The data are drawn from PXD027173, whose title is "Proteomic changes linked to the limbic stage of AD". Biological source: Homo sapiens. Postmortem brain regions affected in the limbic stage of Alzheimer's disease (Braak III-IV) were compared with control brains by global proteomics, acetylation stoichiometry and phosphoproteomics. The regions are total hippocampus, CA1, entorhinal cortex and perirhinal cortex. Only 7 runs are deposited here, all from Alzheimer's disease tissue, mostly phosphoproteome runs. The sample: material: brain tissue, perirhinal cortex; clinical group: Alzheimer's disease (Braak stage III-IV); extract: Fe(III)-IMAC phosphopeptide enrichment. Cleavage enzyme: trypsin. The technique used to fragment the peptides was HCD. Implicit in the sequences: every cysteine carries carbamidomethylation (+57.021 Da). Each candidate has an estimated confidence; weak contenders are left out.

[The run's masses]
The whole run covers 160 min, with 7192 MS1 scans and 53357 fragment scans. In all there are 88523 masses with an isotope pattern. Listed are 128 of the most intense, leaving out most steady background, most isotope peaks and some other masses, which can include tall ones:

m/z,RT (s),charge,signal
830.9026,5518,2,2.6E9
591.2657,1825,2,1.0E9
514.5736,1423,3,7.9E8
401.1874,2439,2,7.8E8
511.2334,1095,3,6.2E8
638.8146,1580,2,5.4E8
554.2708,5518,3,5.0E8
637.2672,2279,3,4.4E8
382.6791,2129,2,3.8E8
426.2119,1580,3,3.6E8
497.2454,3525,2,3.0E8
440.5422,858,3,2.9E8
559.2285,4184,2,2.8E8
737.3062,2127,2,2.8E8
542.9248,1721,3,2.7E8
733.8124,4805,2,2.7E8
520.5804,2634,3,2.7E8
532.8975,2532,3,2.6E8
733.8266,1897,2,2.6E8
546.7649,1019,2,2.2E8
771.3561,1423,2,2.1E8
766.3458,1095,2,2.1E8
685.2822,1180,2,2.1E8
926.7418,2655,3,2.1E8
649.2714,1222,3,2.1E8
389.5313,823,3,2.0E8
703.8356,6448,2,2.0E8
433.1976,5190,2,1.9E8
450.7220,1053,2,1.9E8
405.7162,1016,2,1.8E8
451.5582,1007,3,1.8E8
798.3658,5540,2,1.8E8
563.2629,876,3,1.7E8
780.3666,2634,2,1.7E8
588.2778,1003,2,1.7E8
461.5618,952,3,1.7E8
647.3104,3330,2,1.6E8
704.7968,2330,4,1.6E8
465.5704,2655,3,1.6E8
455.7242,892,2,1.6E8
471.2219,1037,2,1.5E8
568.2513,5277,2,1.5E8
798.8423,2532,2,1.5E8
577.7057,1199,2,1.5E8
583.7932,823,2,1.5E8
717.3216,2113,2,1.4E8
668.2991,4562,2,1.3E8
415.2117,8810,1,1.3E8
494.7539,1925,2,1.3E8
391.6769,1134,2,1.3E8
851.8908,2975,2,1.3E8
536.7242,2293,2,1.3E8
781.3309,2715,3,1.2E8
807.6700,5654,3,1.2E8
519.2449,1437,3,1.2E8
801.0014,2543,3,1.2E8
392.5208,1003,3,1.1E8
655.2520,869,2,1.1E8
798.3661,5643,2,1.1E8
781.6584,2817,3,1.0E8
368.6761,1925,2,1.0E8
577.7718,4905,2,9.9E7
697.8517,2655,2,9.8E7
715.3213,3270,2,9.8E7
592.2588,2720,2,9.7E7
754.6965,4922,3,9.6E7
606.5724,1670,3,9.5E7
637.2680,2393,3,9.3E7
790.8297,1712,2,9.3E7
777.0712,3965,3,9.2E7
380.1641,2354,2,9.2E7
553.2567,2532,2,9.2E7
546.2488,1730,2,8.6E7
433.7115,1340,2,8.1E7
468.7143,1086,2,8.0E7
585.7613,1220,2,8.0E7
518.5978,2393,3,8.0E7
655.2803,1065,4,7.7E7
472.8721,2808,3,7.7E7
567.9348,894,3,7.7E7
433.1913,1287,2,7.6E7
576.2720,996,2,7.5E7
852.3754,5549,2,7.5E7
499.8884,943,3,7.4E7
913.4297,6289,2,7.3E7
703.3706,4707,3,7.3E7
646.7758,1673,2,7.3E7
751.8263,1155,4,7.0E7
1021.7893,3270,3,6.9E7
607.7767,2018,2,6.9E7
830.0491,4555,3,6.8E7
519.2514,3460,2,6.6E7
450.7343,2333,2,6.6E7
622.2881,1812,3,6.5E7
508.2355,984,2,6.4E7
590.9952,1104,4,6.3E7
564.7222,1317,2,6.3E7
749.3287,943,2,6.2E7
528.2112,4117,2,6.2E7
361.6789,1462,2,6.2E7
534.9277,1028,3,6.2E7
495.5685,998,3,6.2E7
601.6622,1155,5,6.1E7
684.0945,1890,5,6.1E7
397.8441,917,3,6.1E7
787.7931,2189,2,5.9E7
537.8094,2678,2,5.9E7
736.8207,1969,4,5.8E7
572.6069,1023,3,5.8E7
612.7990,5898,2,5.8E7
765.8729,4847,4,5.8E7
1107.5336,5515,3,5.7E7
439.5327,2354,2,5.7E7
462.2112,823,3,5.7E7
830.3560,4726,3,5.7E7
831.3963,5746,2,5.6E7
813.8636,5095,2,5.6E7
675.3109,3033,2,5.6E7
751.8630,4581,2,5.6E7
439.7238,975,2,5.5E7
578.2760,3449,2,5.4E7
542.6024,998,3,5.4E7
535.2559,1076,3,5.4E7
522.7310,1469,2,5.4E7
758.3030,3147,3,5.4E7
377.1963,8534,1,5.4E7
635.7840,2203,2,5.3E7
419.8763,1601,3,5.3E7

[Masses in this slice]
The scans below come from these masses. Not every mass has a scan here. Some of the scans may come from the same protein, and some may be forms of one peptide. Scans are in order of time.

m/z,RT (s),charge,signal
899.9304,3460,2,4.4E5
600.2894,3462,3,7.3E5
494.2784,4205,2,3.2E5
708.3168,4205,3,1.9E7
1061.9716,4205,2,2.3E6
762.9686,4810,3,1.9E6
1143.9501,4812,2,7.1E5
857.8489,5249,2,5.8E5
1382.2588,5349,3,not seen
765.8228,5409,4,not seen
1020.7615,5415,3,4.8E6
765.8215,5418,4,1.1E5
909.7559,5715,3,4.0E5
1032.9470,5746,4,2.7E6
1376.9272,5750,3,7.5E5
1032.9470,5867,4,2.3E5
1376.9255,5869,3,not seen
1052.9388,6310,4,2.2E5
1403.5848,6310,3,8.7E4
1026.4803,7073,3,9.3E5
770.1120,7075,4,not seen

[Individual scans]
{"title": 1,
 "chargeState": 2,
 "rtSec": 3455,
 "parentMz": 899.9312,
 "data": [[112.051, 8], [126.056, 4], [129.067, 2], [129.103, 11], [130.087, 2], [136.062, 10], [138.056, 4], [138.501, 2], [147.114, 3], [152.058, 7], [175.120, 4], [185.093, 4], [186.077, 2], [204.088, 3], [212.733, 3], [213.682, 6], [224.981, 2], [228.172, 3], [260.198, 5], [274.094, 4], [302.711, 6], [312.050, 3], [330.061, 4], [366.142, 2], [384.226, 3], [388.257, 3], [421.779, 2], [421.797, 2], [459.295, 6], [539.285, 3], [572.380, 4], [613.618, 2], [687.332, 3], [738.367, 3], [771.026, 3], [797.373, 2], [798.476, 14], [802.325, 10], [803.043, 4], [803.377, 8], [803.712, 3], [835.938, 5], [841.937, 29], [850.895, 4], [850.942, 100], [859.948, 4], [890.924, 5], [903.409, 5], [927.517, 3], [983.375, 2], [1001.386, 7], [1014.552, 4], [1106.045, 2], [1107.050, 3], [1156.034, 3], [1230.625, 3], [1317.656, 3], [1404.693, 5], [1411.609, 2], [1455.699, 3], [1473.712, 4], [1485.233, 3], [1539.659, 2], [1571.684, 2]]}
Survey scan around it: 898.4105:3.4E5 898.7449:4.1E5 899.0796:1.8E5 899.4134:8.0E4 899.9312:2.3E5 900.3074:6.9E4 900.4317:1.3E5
Peaks accounted for: 147.11: y1, 260.20: y2, 388.26: y3, 459.30: y4, 572.38: y5, 798.48: y7, 927.52: y8, 1014.55: y9, 1230.63: y11, 1317.66: y12, 1404.69: y13, 1571.68: y14, 228.17: b2, 1001.39: b9, 1411.61: b13, 1539.66: b14, 129.10: y1-H2O, 130.09: y1-NH3, 1473.71: y14-H3PO4, 384.23: b4-H3PO4, 687.33: b7-H3PO4, 903.41: b9-H3PO4, 983.38: b9-H2O, 850.94: prec-H3PO4++, 890.92: prec-H2O++, 539.29: int. PELAQ
Plausible peptides:
* KVS(+79.97)SSSESEPELAQLK: 90%
* KVSS(+79.97)SSESEPELAQLK: 10%
Positional isomers that this scan does not fully resolve.

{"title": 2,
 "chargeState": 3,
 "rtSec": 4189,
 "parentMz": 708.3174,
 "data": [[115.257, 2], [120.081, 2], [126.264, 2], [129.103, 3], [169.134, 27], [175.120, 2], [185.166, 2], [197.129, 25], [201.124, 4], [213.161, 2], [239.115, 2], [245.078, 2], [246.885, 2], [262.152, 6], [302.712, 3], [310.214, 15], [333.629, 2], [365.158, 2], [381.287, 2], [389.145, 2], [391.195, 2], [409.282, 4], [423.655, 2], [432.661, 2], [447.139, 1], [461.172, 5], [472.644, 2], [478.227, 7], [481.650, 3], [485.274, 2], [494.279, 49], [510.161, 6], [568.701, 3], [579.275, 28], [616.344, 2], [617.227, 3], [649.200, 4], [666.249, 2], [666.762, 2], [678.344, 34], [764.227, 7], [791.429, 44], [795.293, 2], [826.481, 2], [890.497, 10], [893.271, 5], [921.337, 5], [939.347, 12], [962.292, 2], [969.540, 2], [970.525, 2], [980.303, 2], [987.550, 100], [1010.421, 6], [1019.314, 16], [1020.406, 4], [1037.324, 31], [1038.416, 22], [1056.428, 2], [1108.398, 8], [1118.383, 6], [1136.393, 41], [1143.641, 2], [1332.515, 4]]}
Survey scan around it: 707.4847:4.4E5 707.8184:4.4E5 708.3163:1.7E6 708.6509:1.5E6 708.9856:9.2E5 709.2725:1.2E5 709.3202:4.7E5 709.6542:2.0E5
Peaks accounted for: 175.12: y1, 262.15: y2, 391.20: y3, 478.23: y4, 579.28: y5, 678.34: y6, 791.43: y7, 890.50: y8, 987.55: y9, 494.28: y9++, 1143.64: y11, 239.12: b2, 649.20: b6, 764.23: b7, 893.27: b8, 447.14: b8++, 980.30: b9, 1037.32: b10, 1136.39: b11, 568.70: b11++, 617.23: b12++, 1332.52: b13, 666.76: b13++, 969.54: y9-H2O, 970.53: y9-NH3, 485.27: y9-H2O++, 365.16: b4-H3PO4, 666.25: b7-H3PO4, 333.63: b7-H3PO4++, 795.29: b8-H3PO4, 962.29: b9-H2O, 481.65: b9-H2O++, 939.35: b10-H3PO4, 1019.31: b10-H2O, 510.16: b10-H2O++, 1038.42: b11-H3PO4, 1118.38: b11-H2O, 1108.40: a11, 169.13: int. VP-CO, 185.17: int. VL-CO, 197.13: int. VP, 201.12: int. VT, 213.16: int. VL, 245.08: int. ED, 310.21: int. PVL, 409.28: int. VPVL
Plausible peptides:
* HTGS(+79.97)GEDESGVPVLVTSESR: 95%

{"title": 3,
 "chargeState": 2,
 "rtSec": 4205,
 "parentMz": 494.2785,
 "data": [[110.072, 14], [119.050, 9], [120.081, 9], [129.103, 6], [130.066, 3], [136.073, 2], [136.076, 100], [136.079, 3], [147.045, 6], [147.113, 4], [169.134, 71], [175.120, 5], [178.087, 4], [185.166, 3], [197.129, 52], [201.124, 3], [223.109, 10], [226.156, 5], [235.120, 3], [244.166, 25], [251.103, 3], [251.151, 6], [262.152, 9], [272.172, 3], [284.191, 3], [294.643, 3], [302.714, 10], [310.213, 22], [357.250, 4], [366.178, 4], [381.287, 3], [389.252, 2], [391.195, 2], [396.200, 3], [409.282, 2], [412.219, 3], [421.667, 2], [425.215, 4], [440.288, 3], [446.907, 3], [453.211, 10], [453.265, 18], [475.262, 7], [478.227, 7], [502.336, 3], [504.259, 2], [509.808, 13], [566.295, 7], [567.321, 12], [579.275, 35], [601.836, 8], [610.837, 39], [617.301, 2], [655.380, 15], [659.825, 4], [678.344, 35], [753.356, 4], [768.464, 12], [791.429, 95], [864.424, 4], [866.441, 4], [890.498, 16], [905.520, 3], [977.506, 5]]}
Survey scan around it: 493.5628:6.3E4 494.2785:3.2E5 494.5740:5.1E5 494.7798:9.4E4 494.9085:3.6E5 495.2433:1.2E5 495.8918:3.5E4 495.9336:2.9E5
Against scan 2, the neutral mass is about 1135.39 Da lighter. The two peak together, so the shorter may have broken off the longer in the ion source. Recurring here: that scan's y1, y2, y3, y4, y5, y6, y7 and y8. Shifted by that mass: that scan's b13 to 197.13 (b2 here).
Peaks accounted for: 175.12: y1, 262.15: y2, 391.20: y3, 478.23: y4, 579.28: y5, 678.34: y6, 791.43: y7, 890.50: y8, 197.13: b2, 310.21: b3, 409.28: b4, 169.13: a2, 381.29: a4, 201.12: int. VT
Plausible peptides:
* PVLVTSESR: 99%

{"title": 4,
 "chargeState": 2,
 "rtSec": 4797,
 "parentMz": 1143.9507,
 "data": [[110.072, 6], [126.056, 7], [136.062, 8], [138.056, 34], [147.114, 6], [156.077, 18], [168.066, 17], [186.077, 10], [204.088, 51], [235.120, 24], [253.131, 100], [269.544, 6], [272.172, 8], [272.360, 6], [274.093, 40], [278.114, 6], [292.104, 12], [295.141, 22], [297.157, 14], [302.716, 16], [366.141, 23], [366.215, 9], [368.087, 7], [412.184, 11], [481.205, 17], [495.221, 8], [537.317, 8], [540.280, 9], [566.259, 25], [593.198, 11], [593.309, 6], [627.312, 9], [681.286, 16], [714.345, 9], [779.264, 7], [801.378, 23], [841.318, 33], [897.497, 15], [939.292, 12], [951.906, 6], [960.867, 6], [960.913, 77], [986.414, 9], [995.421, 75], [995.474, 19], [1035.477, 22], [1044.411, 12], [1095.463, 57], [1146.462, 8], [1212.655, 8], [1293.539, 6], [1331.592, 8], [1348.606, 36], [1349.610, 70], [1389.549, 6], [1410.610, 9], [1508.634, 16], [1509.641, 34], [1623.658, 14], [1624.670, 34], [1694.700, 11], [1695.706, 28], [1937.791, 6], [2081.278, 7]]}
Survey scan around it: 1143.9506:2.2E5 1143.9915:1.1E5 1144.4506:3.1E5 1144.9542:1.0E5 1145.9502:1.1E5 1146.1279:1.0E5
Peaks accounted for: 156.08: y1, 253.13: y2, 366.22: y3, 540.28: y5, 627.31: y6, 714.35: y7, 801.38: y8, 1035.48: y10, 1348.61: y13, 1508.63: y14, 1623.66: y15, 1694.70: y16, 368.09: b3, 593.20: b5, 779.26: b7, 939.29: b8, 235.12: y2-H2O, 951.91: y18-NH3++, 495.22: b5-H3PO4, 566.26: b6-H3PO4, 681.29: b7-H3PO4, 841.32: b8-H3PO4, 297.16: int. PQA, 412.18: int. PQAD, 110.07: imm(H)
Plausible peptides:
* AES(+79.97)PQADCPSESFSSSSSLPH: 99%

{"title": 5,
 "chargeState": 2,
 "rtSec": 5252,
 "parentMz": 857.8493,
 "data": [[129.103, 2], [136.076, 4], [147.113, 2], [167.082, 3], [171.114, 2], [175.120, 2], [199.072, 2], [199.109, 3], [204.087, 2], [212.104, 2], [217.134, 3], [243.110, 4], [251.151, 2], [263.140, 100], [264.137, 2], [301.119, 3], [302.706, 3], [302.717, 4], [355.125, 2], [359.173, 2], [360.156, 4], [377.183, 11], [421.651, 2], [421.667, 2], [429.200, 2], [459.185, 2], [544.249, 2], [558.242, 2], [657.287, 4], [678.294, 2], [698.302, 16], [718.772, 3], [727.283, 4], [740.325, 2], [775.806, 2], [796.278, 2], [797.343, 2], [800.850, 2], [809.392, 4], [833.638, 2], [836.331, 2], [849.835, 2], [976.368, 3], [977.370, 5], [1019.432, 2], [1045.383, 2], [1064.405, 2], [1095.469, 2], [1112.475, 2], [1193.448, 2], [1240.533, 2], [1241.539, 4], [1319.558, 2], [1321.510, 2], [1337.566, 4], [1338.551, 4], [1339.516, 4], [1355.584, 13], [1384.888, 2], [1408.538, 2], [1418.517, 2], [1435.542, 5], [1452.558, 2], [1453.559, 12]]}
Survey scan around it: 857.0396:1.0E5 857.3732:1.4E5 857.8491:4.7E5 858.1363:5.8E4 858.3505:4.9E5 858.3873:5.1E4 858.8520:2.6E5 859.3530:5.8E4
Peaks accounted for: 263.14: y2, 377.18: y3, 199.11: b2, 429.20: b4, 558.24: b5, 796.28: b7, 1452.56: b13, 359.17: y3-H2O, 360.16: y3-NH3, 698.30: b7-H3PO4, 976.37: b9-H2O, 1112.48: b11-H3PO4, 1240.53: b12-H3PO4, 1435.54: b13-NH3, 171.11: a2, 212.10: int. NP, 243.11: int. QN, 459.19: int. SEQN, 657.29: int. PTSEQN
Plausible peptides:
* TPTEEGT(+79.97)PTSEQNPF: 98%

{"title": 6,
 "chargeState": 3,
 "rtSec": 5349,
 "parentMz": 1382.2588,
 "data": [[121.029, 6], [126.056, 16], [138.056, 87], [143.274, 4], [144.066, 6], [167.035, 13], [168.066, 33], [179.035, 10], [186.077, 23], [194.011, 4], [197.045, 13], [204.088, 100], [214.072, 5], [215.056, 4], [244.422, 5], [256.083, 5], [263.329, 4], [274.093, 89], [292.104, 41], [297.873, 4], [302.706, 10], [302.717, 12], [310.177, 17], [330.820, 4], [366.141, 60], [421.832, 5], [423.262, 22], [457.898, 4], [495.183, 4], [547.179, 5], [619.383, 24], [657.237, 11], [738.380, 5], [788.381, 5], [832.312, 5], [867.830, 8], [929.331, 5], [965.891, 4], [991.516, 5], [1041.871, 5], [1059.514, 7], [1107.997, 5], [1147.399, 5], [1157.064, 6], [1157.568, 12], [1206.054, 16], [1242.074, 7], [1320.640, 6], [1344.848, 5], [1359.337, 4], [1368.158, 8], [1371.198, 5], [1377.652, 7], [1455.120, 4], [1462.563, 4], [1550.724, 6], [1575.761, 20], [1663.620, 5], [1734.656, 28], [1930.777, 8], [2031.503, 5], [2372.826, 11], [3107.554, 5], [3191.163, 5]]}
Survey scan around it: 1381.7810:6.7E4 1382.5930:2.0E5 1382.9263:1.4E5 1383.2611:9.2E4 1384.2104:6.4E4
Peaks accounted for: 310.18: y2, 423.26: y3, 619.38: y5, 991.52: y8, 1320.64: y11, 1377.65: y12, 1575.76: y14, 788.38: y14++, 1108.00: y20++, 1206.05: y22++, 929.33: b8, 1147.40: b10, 1663.62: b16, 832.31: b16++, 1734.66: b17, 867.83: b17++, 1930.78: b19, 965.89: b19++, 1157.06: y22-H3PO4++, 657.24: b12-H2O++, 1157.57: y22-H3PO4++ 13C
Plausible peptides:
* ICDGHGCEAM(+15.99)SPSSSAAPVSSGLQS(+79.97)PTGDDVDEQPVIYK: 85%

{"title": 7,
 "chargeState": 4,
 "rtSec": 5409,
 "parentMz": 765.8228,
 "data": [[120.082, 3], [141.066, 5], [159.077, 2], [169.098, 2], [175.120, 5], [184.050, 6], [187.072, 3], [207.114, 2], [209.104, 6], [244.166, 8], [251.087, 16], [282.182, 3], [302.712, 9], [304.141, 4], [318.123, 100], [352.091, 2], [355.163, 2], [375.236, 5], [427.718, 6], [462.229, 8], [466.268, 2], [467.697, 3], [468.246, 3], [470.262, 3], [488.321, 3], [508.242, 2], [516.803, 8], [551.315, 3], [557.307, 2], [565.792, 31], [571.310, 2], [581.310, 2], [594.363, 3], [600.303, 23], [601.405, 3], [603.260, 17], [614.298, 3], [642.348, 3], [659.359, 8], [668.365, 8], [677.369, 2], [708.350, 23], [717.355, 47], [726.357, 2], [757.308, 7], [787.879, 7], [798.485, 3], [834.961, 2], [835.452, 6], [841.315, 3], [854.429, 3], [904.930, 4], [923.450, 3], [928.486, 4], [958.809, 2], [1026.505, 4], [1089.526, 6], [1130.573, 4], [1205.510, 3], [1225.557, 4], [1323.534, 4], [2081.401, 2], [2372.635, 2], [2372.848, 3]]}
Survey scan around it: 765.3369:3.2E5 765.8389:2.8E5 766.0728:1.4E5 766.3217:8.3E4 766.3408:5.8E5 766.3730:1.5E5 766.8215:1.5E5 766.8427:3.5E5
Peaks accounted for: 1026.51: y9, 787.88: y15++, 904.93: y17++, 1225.56: y23-H2O++, 841.32: b8-H3PO4, 120.08: imm(F)
Plausible peptides:
* AES(+79.97)PQADCPSESFSSSSSLPHCLVSEGK: 55%
* AESPQADCPS(+79.97)ESFSSSSSLPHCLVSEGK: 5%
Positional isomers that this scan does not fully resolve.

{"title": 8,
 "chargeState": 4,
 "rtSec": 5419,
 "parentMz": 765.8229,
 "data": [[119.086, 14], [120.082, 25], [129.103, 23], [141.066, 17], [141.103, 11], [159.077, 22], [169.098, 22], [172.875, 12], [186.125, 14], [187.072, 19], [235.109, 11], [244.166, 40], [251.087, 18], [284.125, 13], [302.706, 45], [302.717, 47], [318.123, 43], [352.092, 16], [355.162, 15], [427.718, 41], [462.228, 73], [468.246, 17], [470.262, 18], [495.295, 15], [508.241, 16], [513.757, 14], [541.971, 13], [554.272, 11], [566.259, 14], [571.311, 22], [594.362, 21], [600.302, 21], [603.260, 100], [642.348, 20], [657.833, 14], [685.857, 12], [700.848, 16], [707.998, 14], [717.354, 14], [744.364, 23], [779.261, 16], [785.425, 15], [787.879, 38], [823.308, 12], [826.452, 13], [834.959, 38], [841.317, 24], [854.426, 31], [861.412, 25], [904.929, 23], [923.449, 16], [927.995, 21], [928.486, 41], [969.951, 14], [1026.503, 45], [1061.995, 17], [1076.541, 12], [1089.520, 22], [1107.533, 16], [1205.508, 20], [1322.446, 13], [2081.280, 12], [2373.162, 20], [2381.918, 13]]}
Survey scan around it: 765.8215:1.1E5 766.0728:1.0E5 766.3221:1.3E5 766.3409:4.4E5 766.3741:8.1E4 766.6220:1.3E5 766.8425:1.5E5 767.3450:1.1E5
Peaks accounted for: 1026.50: y9, 513.76: y9++, 700.85: y13++, 744.36: y14++, 787.88: y15++, 861.41: y16++, 904.93: y17++, 708.00: y20+++, 779.26: b7, 129.10: y1-H2O, 186.13: y2-H2O, 566.26: b6-H3PO4, 841.32: b8-H3PO4, 120.08: imm(F)
Plausible peptides:
* AES(+79.97)PQADCPSESFSSSSSLPHCLVSEGK: 90%

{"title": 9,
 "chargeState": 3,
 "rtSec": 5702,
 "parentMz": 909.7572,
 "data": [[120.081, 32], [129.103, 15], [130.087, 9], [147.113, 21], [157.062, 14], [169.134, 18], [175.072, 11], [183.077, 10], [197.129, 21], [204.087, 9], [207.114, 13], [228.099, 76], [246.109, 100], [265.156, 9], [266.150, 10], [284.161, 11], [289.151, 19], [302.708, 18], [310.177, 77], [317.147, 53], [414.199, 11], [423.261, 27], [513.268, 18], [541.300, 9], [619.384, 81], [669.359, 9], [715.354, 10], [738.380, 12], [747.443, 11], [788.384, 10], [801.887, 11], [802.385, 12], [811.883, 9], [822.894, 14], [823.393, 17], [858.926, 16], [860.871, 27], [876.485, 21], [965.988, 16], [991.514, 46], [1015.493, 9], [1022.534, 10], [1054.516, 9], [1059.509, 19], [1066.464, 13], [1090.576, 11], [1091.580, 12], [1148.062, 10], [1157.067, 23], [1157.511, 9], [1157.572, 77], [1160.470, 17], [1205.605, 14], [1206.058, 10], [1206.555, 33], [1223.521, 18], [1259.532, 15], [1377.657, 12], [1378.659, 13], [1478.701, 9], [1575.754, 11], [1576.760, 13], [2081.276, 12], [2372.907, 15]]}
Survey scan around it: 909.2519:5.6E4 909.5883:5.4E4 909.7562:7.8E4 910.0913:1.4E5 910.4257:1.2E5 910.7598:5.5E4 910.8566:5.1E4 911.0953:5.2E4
Relative to scan 6, this peptide measures about 1417.50 Da lighter. Recurring here: scan 6's y2, y3, y5, y8, y12, y14, y14++ and y22++. Shifted by that mass: scan 6's b16 to 246.11 (b3 here), b17 to 317.15 (b4 here), b19 to 513.27 (b6 here).
Peaks accounted for: 147.11: y1, 310.18: y2, 423.26: y3, 619.38: y5, 747.44: y6, 876.49: y7, 991.51: y8, 1090.58: y9, 1205.61: y10, 1377.66: y12, 1478.70: y13, 1575.75: y14, 788.38: y14++, 1206.06: y22++, 175.07: b2, 246.11: b3, 317.15: b4, 414.20: b5, 513.27: b6, 129.10: y1-H2O, 130.09: y1-NH3, 822.89: y15-H3PO4++, 1015.49: y19-H3PO4++, 1157.07: y22-H3PO4++, 157.06: b2-H2O, 228.10: b3-H2O, 1054.52: b12-H3PO4, 289.15: a4, 169.13: int. PV-CO, 197.13: int. PV, 266.15: int. PVS-H2O, 284.16: int. PVS, 541.30: int. PVSSGL, 823.39: y15-H3PO4++ 13C, 1091.58: y9 13C, 1378.66: y12 13C, 1576.76: y14 13C
Plausible peptides:
* SSAAPVSSGLQS(+79.97)PTGDDVDEQPVIYK: 95%

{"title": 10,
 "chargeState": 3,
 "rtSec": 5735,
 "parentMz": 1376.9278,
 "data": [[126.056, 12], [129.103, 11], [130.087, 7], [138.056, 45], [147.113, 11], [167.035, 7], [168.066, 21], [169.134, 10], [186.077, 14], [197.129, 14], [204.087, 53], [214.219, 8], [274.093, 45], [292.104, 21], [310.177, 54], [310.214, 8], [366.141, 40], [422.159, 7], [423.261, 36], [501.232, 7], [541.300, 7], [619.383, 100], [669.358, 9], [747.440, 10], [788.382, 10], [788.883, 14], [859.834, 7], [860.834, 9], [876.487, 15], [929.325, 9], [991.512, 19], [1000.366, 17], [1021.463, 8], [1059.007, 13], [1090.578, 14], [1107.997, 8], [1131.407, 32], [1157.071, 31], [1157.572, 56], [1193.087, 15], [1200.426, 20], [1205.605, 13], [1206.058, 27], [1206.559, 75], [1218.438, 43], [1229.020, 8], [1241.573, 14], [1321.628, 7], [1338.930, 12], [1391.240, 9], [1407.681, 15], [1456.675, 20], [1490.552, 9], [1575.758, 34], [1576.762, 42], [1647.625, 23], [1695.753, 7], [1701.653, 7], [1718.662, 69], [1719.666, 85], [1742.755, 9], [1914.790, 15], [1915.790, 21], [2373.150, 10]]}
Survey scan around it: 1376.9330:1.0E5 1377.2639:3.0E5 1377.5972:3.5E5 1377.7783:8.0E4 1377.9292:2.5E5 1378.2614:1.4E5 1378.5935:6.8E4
Against scan 6, the neutral mass is about 15.99 Da lighter. The peaks in common include that scan's y2, y3, y5, y8, y14, y14++, y20++ and y22++. Shifted by that mass, divided by the ion's charge: that scan's b10 to 1131.41, b16 to 1647.63, b17 to 1718.66, b17++ to 859.83, b19 to 1914.79.
Peaks accounted for: 147.11: y1, 310.18: y2, 423.26: y3, 619.38: y5, 747.44: y6, 876.49: y7, 991.51: y8, 1090.58: y9, 1205.61: y10, 1575.76: y14, 788.38: y14++, 1742.76: y15, 1108.00: y20++, 1206.06: y22++, 1241.57: y23++, 929.33: b8, 1000.37: b9, 1131.41: b10, 1218.44: b11, 1647.63: b16, 1718.66: b17, 859.83: b17++, 1914.79: b19, 129.10: y1-H2O, 130.09: y1-NH3, 1059.01: y20-H3PO4++, 1157.07: y22-H3PO4++, 1200.43: b11-H2O, 169.13: int. PV-CO, 197.13: int. PV, 310.21: int. PVI, 501.23: int. PSSSAA, 541.30: int. PVSSGL, 788.88: y14++ 13C, 1157.57: y22-H3PO4++ 13C, 1206.56: y22++ 13C, 1576.76: y14 13C, 1719.67: b17 13C, 1915.79: b19 13C
Plausible peptides:
* ICDGHGCEAMSPSSSAAPVSSGLQS(+79.97)PTGDDVDEQPVIYK: 85%

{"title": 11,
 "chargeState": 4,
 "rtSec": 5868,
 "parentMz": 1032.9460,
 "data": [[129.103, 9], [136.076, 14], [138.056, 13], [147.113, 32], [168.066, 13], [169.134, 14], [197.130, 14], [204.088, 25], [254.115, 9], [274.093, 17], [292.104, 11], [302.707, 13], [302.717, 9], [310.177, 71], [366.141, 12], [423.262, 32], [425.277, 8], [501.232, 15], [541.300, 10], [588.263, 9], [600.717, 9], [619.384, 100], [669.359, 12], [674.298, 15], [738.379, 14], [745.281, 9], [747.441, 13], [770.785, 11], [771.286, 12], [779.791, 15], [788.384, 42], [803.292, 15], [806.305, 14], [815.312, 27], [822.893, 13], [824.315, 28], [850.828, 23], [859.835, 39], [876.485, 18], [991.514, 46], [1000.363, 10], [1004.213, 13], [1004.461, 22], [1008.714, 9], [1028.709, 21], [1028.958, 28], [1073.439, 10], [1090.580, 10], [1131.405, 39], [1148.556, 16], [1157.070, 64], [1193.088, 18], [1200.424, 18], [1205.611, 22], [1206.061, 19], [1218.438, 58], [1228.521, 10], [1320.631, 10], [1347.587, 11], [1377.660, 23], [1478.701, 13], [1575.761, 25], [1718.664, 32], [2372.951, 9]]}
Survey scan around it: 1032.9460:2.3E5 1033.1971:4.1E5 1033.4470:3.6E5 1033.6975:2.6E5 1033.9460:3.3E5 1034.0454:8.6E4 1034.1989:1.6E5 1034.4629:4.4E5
Same neutral mass as scan 10, at another charge, but 2 min later. Recurring here: that scan's y6, y7, y8, y9, y10, y14, y14++ and y22++.
Peaks accounted for: 147.11: y1, 310.18: y2, 423.26: y3, 619.38: y5, 747.44: y6, 876.49: y7, 991.51: y8, 1090.58: y9, 1205.61: y10, 1320.63: y11, 1377.66: y12, 1478.70: y13, 1575.76: y14, 788.38: y14++, 1206.06: y22++, 1000.36: b9, 1131.41: b10, 1218.44: b11, 745.28: b14++, 824.32: b16++, 1718.66: b17, 859.84: b17++, 1073.44: b22++, 129.10: y1-H2O, 822.89: y15-H3PO4++, 1157.07: y22-H3PO4++, 1200.42: b11-H2O, 600.72: b11-H2O++, 779.79: b15-H2O++, 815.31: b16-H2O++, 850.83: b17-H2O++, 169.13: int. PV-CO, 197.13: int. PV, 501.23: int. PSSSAA, 541.30: int. PVSSGL, 136.08: imm(Y)
Plausible peptides:
* ICDGHGCEAMSPSSSAAPVSSGLQS(+79.97)PTGDDVDEQPVIYK: 95%

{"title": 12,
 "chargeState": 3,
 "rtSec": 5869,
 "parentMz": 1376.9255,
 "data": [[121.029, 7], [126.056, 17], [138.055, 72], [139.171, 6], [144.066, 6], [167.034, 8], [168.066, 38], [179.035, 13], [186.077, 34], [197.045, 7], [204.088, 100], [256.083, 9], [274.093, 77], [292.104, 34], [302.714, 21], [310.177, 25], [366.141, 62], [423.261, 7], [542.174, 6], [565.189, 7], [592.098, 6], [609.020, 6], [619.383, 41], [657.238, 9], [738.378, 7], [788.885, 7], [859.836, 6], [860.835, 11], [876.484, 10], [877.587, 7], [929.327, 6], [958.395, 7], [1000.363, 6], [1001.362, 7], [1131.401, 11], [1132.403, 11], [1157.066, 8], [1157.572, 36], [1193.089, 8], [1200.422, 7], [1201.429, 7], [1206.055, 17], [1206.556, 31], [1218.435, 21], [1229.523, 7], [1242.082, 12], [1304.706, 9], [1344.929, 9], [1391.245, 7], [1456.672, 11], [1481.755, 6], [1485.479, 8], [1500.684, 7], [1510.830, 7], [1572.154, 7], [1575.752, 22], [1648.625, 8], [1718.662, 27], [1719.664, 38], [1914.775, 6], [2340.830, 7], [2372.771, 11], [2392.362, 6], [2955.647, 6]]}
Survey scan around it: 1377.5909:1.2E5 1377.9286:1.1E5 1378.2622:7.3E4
Same neutral mass as scan 11, at another charge and at about the same time. Recurring here: that scan's b17, b17++, y2, y3, y5, y7, y14 and y22++.
Peaks accounted for: 310.18: y2, 423.26: y3, 619.38: y5, 876.48: y7, 1575.75: y14, 1206.06: y22++, 929.33: b8, 1000.36: b9, 1131.40: b10, 1218.44: b11, 1718.66: b17, 859.84: b17++, 1914.78: b19, 1157.07: y22-H3PO4++, 1200.42: b11-H2O, 1001.36: b9 13C, 1132.40: b10 13C, 1201.43: b11-H2O 13C, 1206.56: y22++ 13C, 1719.66: b17 13C
Plausible peptides:
* ICDGHGCEAMSPSSSAAPVSSGLQS(+79.97)PTGDDVDEQPVIYK: 85%

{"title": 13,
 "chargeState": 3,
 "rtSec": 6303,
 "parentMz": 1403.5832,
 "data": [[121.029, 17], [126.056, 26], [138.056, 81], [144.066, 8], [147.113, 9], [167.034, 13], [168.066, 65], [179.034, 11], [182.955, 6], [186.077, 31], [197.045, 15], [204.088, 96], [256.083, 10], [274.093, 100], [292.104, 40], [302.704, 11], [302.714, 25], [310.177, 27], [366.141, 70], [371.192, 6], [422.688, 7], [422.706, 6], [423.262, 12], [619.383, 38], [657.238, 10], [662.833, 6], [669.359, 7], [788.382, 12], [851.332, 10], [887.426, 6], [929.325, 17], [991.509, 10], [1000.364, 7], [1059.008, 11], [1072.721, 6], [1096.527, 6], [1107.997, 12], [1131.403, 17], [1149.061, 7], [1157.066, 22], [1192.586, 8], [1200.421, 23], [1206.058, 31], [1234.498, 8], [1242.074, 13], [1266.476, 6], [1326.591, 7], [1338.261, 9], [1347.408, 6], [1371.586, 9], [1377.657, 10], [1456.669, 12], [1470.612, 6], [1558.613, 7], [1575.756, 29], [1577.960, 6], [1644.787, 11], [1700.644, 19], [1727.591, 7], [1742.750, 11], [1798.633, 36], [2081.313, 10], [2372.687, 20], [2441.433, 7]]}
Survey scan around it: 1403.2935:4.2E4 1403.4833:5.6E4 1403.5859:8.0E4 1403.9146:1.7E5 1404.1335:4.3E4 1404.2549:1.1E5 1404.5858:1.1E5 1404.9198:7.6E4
Against scan 10, this peptide measures about 79.97 Da heavier. The peaks in common include scan 10's y3, y5, y8, y14, y14++, y15, y20++ and y22++. Moved by the same mass: that scan's b16 to 1727.59, b17 to 1798.63.
Peaks accounted for: 147.11: y1, 310.18: y2, 423.26: y3, 619.38: y5, 991.51: y8, 1377.66: y12, 1575.76: y14, 788.38: y14++, 1742.75: y15, 1108.00: y20++, 1206.06: y22++, 929.33: b8, 1000.36: b9, 1131.40: b10, 1727.59: b16, 1798.63: b17, 1644.79: y15-H3PO4, 1059.01: y20-H3PO4++, 1157.07: y22-H3PO4++, 1192.59: y23-H3PO4++, 1200.42: b11-H3PO4, 1700.64: b17-H3PO4, 371.19: int. PVSS
Plausible peptides:
* ICDGHGCEAMS(+79.97)PSSSAAPVSSGLQS(+79.97)PTGDDVDEQPVIYK: 75%

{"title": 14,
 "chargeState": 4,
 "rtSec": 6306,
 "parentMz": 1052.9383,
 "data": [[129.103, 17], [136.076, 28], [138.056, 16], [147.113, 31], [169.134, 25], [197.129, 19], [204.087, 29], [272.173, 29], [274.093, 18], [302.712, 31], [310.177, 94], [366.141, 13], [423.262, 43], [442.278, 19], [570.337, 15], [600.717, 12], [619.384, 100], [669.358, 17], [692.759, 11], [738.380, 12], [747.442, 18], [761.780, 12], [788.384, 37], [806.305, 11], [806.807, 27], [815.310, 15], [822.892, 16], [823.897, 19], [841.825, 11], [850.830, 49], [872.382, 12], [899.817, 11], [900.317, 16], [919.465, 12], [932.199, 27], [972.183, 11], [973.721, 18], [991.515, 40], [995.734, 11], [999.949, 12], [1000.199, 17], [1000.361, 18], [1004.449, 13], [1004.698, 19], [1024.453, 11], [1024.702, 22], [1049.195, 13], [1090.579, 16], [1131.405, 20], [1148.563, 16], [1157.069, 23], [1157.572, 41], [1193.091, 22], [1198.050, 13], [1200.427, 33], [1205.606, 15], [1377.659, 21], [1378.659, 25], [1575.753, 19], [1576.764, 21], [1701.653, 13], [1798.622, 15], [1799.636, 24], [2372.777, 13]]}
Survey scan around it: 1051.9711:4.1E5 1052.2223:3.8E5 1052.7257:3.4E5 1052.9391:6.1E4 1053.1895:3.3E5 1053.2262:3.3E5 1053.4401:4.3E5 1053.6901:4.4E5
Relative to scan 10, the neutral mass is about 79.96 Da heavier. Recurring here: scan 10's y3, y5, y6, y8, y9, y10, y14 and y14++. Shifted by that mass, divided by the ion's charge: that scan's b17 to 1798.62, b17++ to 899.82.
Peaks accounted for: 147.11: y1, 310.18: y2, 423.26: y3, 619.38: y5, 747.44: y6, 991.52: y8, 1090.58: y9, 1205.61: y10, 1377.66: y12, 1575.75: y14, 788.38: y14++, 1000.36: b9, 1131.41: b10, 1798.62: b17, 899.82: b17++, 129.10: y1-H2O, 822.89: y15-H3PO4++, 1157.07: y22-H3PO4++, 1200.43: b11-H3PO4, 600.72: b11-H3PO4++, 692.76: b13-H3PO4++, 815.31: b16-H3PO4++, 850.83: b17-H3PO4++, 169.13: int. PV-CO, 197.13: int. PV, 136.08: imm(Y), 900.32: b17++ 13C, 1157.57: y22-H3PO4++ 13C, 1378.66: y12 13C, 1576.76: y14 13C, 1799.64: b17 13C
Plausible peptides:
* ICDGHGCEAMS(+79.97)PSSSAAPVSSGLQS(+79.97)PTGDDVDEQPVIYK: 80%

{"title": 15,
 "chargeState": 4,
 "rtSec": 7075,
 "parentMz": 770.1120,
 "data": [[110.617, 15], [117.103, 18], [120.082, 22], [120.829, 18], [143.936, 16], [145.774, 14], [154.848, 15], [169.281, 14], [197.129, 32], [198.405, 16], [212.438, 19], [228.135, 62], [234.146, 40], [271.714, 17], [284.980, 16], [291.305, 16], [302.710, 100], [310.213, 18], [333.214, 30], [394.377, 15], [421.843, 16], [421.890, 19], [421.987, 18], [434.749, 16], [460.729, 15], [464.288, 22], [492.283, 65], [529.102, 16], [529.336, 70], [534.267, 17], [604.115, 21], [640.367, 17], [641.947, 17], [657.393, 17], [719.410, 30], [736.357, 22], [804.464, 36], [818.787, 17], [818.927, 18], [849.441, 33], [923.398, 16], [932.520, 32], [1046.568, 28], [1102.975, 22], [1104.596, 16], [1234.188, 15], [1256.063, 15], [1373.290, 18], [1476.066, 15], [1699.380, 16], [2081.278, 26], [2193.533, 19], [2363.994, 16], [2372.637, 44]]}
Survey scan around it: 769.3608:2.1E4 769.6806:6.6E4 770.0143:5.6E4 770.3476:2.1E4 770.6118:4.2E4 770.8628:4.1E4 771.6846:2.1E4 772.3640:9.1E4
Peaks accounted for: 234.15: y2, 333.21: y3, 529.34: y5, 657.39: y6, 804.46: y7, 932.52: y8, 228.14: b2, 719.41: b7, 640.37: y6-NH3, 492.28: int. PPSPL, 120.08: imm(F)
Plausible peptides:
* VQPPSPLPSSMDSNSS(+79.97)PEEVQFQPVVSK: 40%
* VQPPSPLPSSMDSNS(+79.97)SPEEVQFQPVVSK: 15%
* VQPPSPLPSS(+79.97)MDSNSSPEEVQFQPVVSK: 10%
* VQPPSPLPSSMDS(+79.97)NSSPEEVQFQPVVSK: 10%
Positional isomers that this scan does not fully resolve.

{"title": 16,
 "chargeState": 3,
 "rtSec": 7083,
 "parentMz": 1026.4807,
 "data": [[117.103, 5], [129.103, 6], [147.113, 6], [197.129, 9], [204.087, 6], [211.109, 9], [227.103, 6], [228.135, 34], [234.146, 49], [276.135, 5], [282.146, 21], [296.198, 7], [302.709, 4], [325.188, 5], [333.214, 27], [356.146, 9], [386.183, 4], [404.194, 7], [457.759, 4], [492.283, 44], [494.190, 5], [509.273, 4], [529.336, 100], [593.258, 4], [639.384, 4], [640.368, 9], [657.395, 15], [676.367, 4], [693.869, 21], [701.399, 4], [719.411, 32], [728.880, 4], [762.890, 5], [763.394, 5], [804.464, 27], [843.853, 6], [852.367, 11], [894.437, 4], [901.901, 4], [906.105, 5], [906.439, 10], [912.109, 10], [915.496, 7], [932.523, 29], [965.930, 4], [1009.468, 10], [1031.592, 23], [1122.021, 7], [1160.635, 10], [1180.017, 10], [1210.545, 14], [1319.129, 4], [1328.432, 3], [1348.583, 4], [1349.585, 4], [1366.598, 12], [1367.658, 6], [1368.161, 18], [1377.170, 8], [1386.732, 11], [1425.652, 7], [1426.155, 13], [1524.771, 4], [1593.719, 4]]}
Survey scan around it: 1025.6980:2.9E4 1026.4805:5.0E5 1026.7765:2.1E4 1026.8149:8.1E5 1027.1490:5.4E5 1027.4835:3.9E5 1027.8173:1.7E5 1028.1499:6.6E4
Peaks accounted for: 147.11: y1, 234.15: y2, 333.21: y3, 529.34: y5, 657.40: y6, 804.46: y7, 932.52: y8, 1031.59: y9, 1160.64: y10, 1386.73: y12, 693.87: y12++, 1180.02: y21++, 1425.65: y26++, 228.14: b2, 325.19: b3, 509.27: b5, 719.41: b7, 129.10: y1-H2O, 639.38: y6-H2O, 640.37: y6-NH3, 915.50: y8-NH3, 457.76: y8-H2O++, 211.11: b2-NH3, 701.40: b7-H2O, 1593.72: b16-H3PO4, 197.13: int. PV, 227.10: int. PE, 276.14: int. QF, 282.15: int. PPS, 296.20: int. PVV, 356.15: int. PEE, 404.19: int. QFQ, 492.28: int. PPSPL, 1426.16: y26++ 13C
Plausible peptides:
* VQPPSPLPSSMDSNSS(+79.97)PEEVQFQPVVSK: 50%
* VQPPSPLPSSMDSNS(+79.97)SPEEVQFQPVVSK: 20%
* VQPPSPLPSSMDS(+79.97)NSSPEEVQFQPVVSK: 10%
* VQPPSPLPSS(+79.97)MDSNSSPEEVQFQPVVSK: 10%
Positional isomers that this scan does not fully resolve.

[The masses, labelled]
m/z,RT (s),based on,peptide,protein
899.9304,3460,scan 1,KVS(+79.97)SSSESEPELAQLK (site uncertain),ANK2
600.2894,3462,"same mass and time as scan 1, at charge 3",KVS(+79.97)SSSESEPELAQLK (site uncertain),ANK2
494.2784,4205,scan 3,PVLVTSESR,ANK2
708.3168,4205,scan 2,HTGS(+79.97)GEDESGVPVLVTSESR,ANK2
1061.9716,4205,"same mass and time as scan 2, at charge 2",HTGS(+79.97)GEDESGVPVLVTSESR,ANK2
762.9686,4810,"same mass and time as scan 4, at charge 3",AES(+79.97)PQADCPSESFSSSSSLPH,ANK2
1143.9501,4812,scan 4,AES(+79.97)PQADCPSESFSSSSSLPH,ANK2
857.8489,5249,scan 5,TPTEEGT(+79.97)PTSEQNPF,ANK2
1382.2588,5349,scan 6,ICDGHGCEAM(+15.99)SPSSSAAPVSSGLQS(+79.97)PTGDDVDEQPVIYK,ANK2
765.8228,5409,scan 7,AES(+79.97)PQADCPSESFSSSSSLPHCLVSEGK (uncertain),"ANK2, if the peptide is right"
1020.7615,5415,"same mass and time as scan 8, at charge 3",AES(+79.97)PQADCPSESFSSSSSLPHCLVSEGK,ANK2
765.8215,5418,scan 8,AES(+79.97)PQADCPSESFSSSSSLPHCLVSEGK,ANK2
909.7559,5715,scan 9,SSAAPVSSGLQS(+79.97)PTGDDVDEQPVIYK,ANK2
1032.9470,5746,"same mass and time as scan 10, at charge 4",ICDGHGCEAMSPSSSAAPVSSGLQS(+79.97)PTGDDVDEQPVIYK,ANK2
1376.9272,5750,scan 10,ICDGHGCEAMSPSSSAAPVSSGLQS(+79.97)PTGDDVDEQPVIYK,ANK2
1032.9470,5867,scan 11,ICDGHGCEAMSPSSSAAPVSSGLQS(+79.97)PTGDDVDEQPVIYK,ANK2
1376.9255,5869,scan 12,ICDGHGCEAMSPSSSAAPVSSGLQS(+79.97)PTGDDVDEQPVIYK,ANK2
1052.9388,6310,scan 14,ICDGHGCEAMS(+79.97)PSSSAAPVSSGLQS(+79.97)PTGDDVDEQPVIYK (uncertain),"ANK2, if the peptide is right"
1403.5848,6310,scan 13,ICDGHGCEAMS(+79.97)PSSSAAPVSSGLQS(+79.97)PTGDDVDEQPVIYK (uncertain),"ANK2, if the peptide is right"
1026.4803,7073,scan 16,VQPPSPLPSSMDSNSS(+79.97)PEEVQFQPVVSK (site uncertain),ANK2
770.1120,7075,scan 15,VQPPSPLPSSMDSNSS(+79.97)PEEVQFQPVVSK (only a guess),"ANK2, if the peptide is right"

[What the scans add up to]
- Scans 1, 2, 3, 4, 5, 6, 8, 9, 10, 11, 12 and 16: 9 peptides of Ankyrin-2 (ANK2, Q01484). These scans cover residues 2639-2674, 2689-2716, 2771-2809, 2832-2859 and 3087-3101 of its 3957 residues. Scans 7, 13, 14 and 15 may belong here too.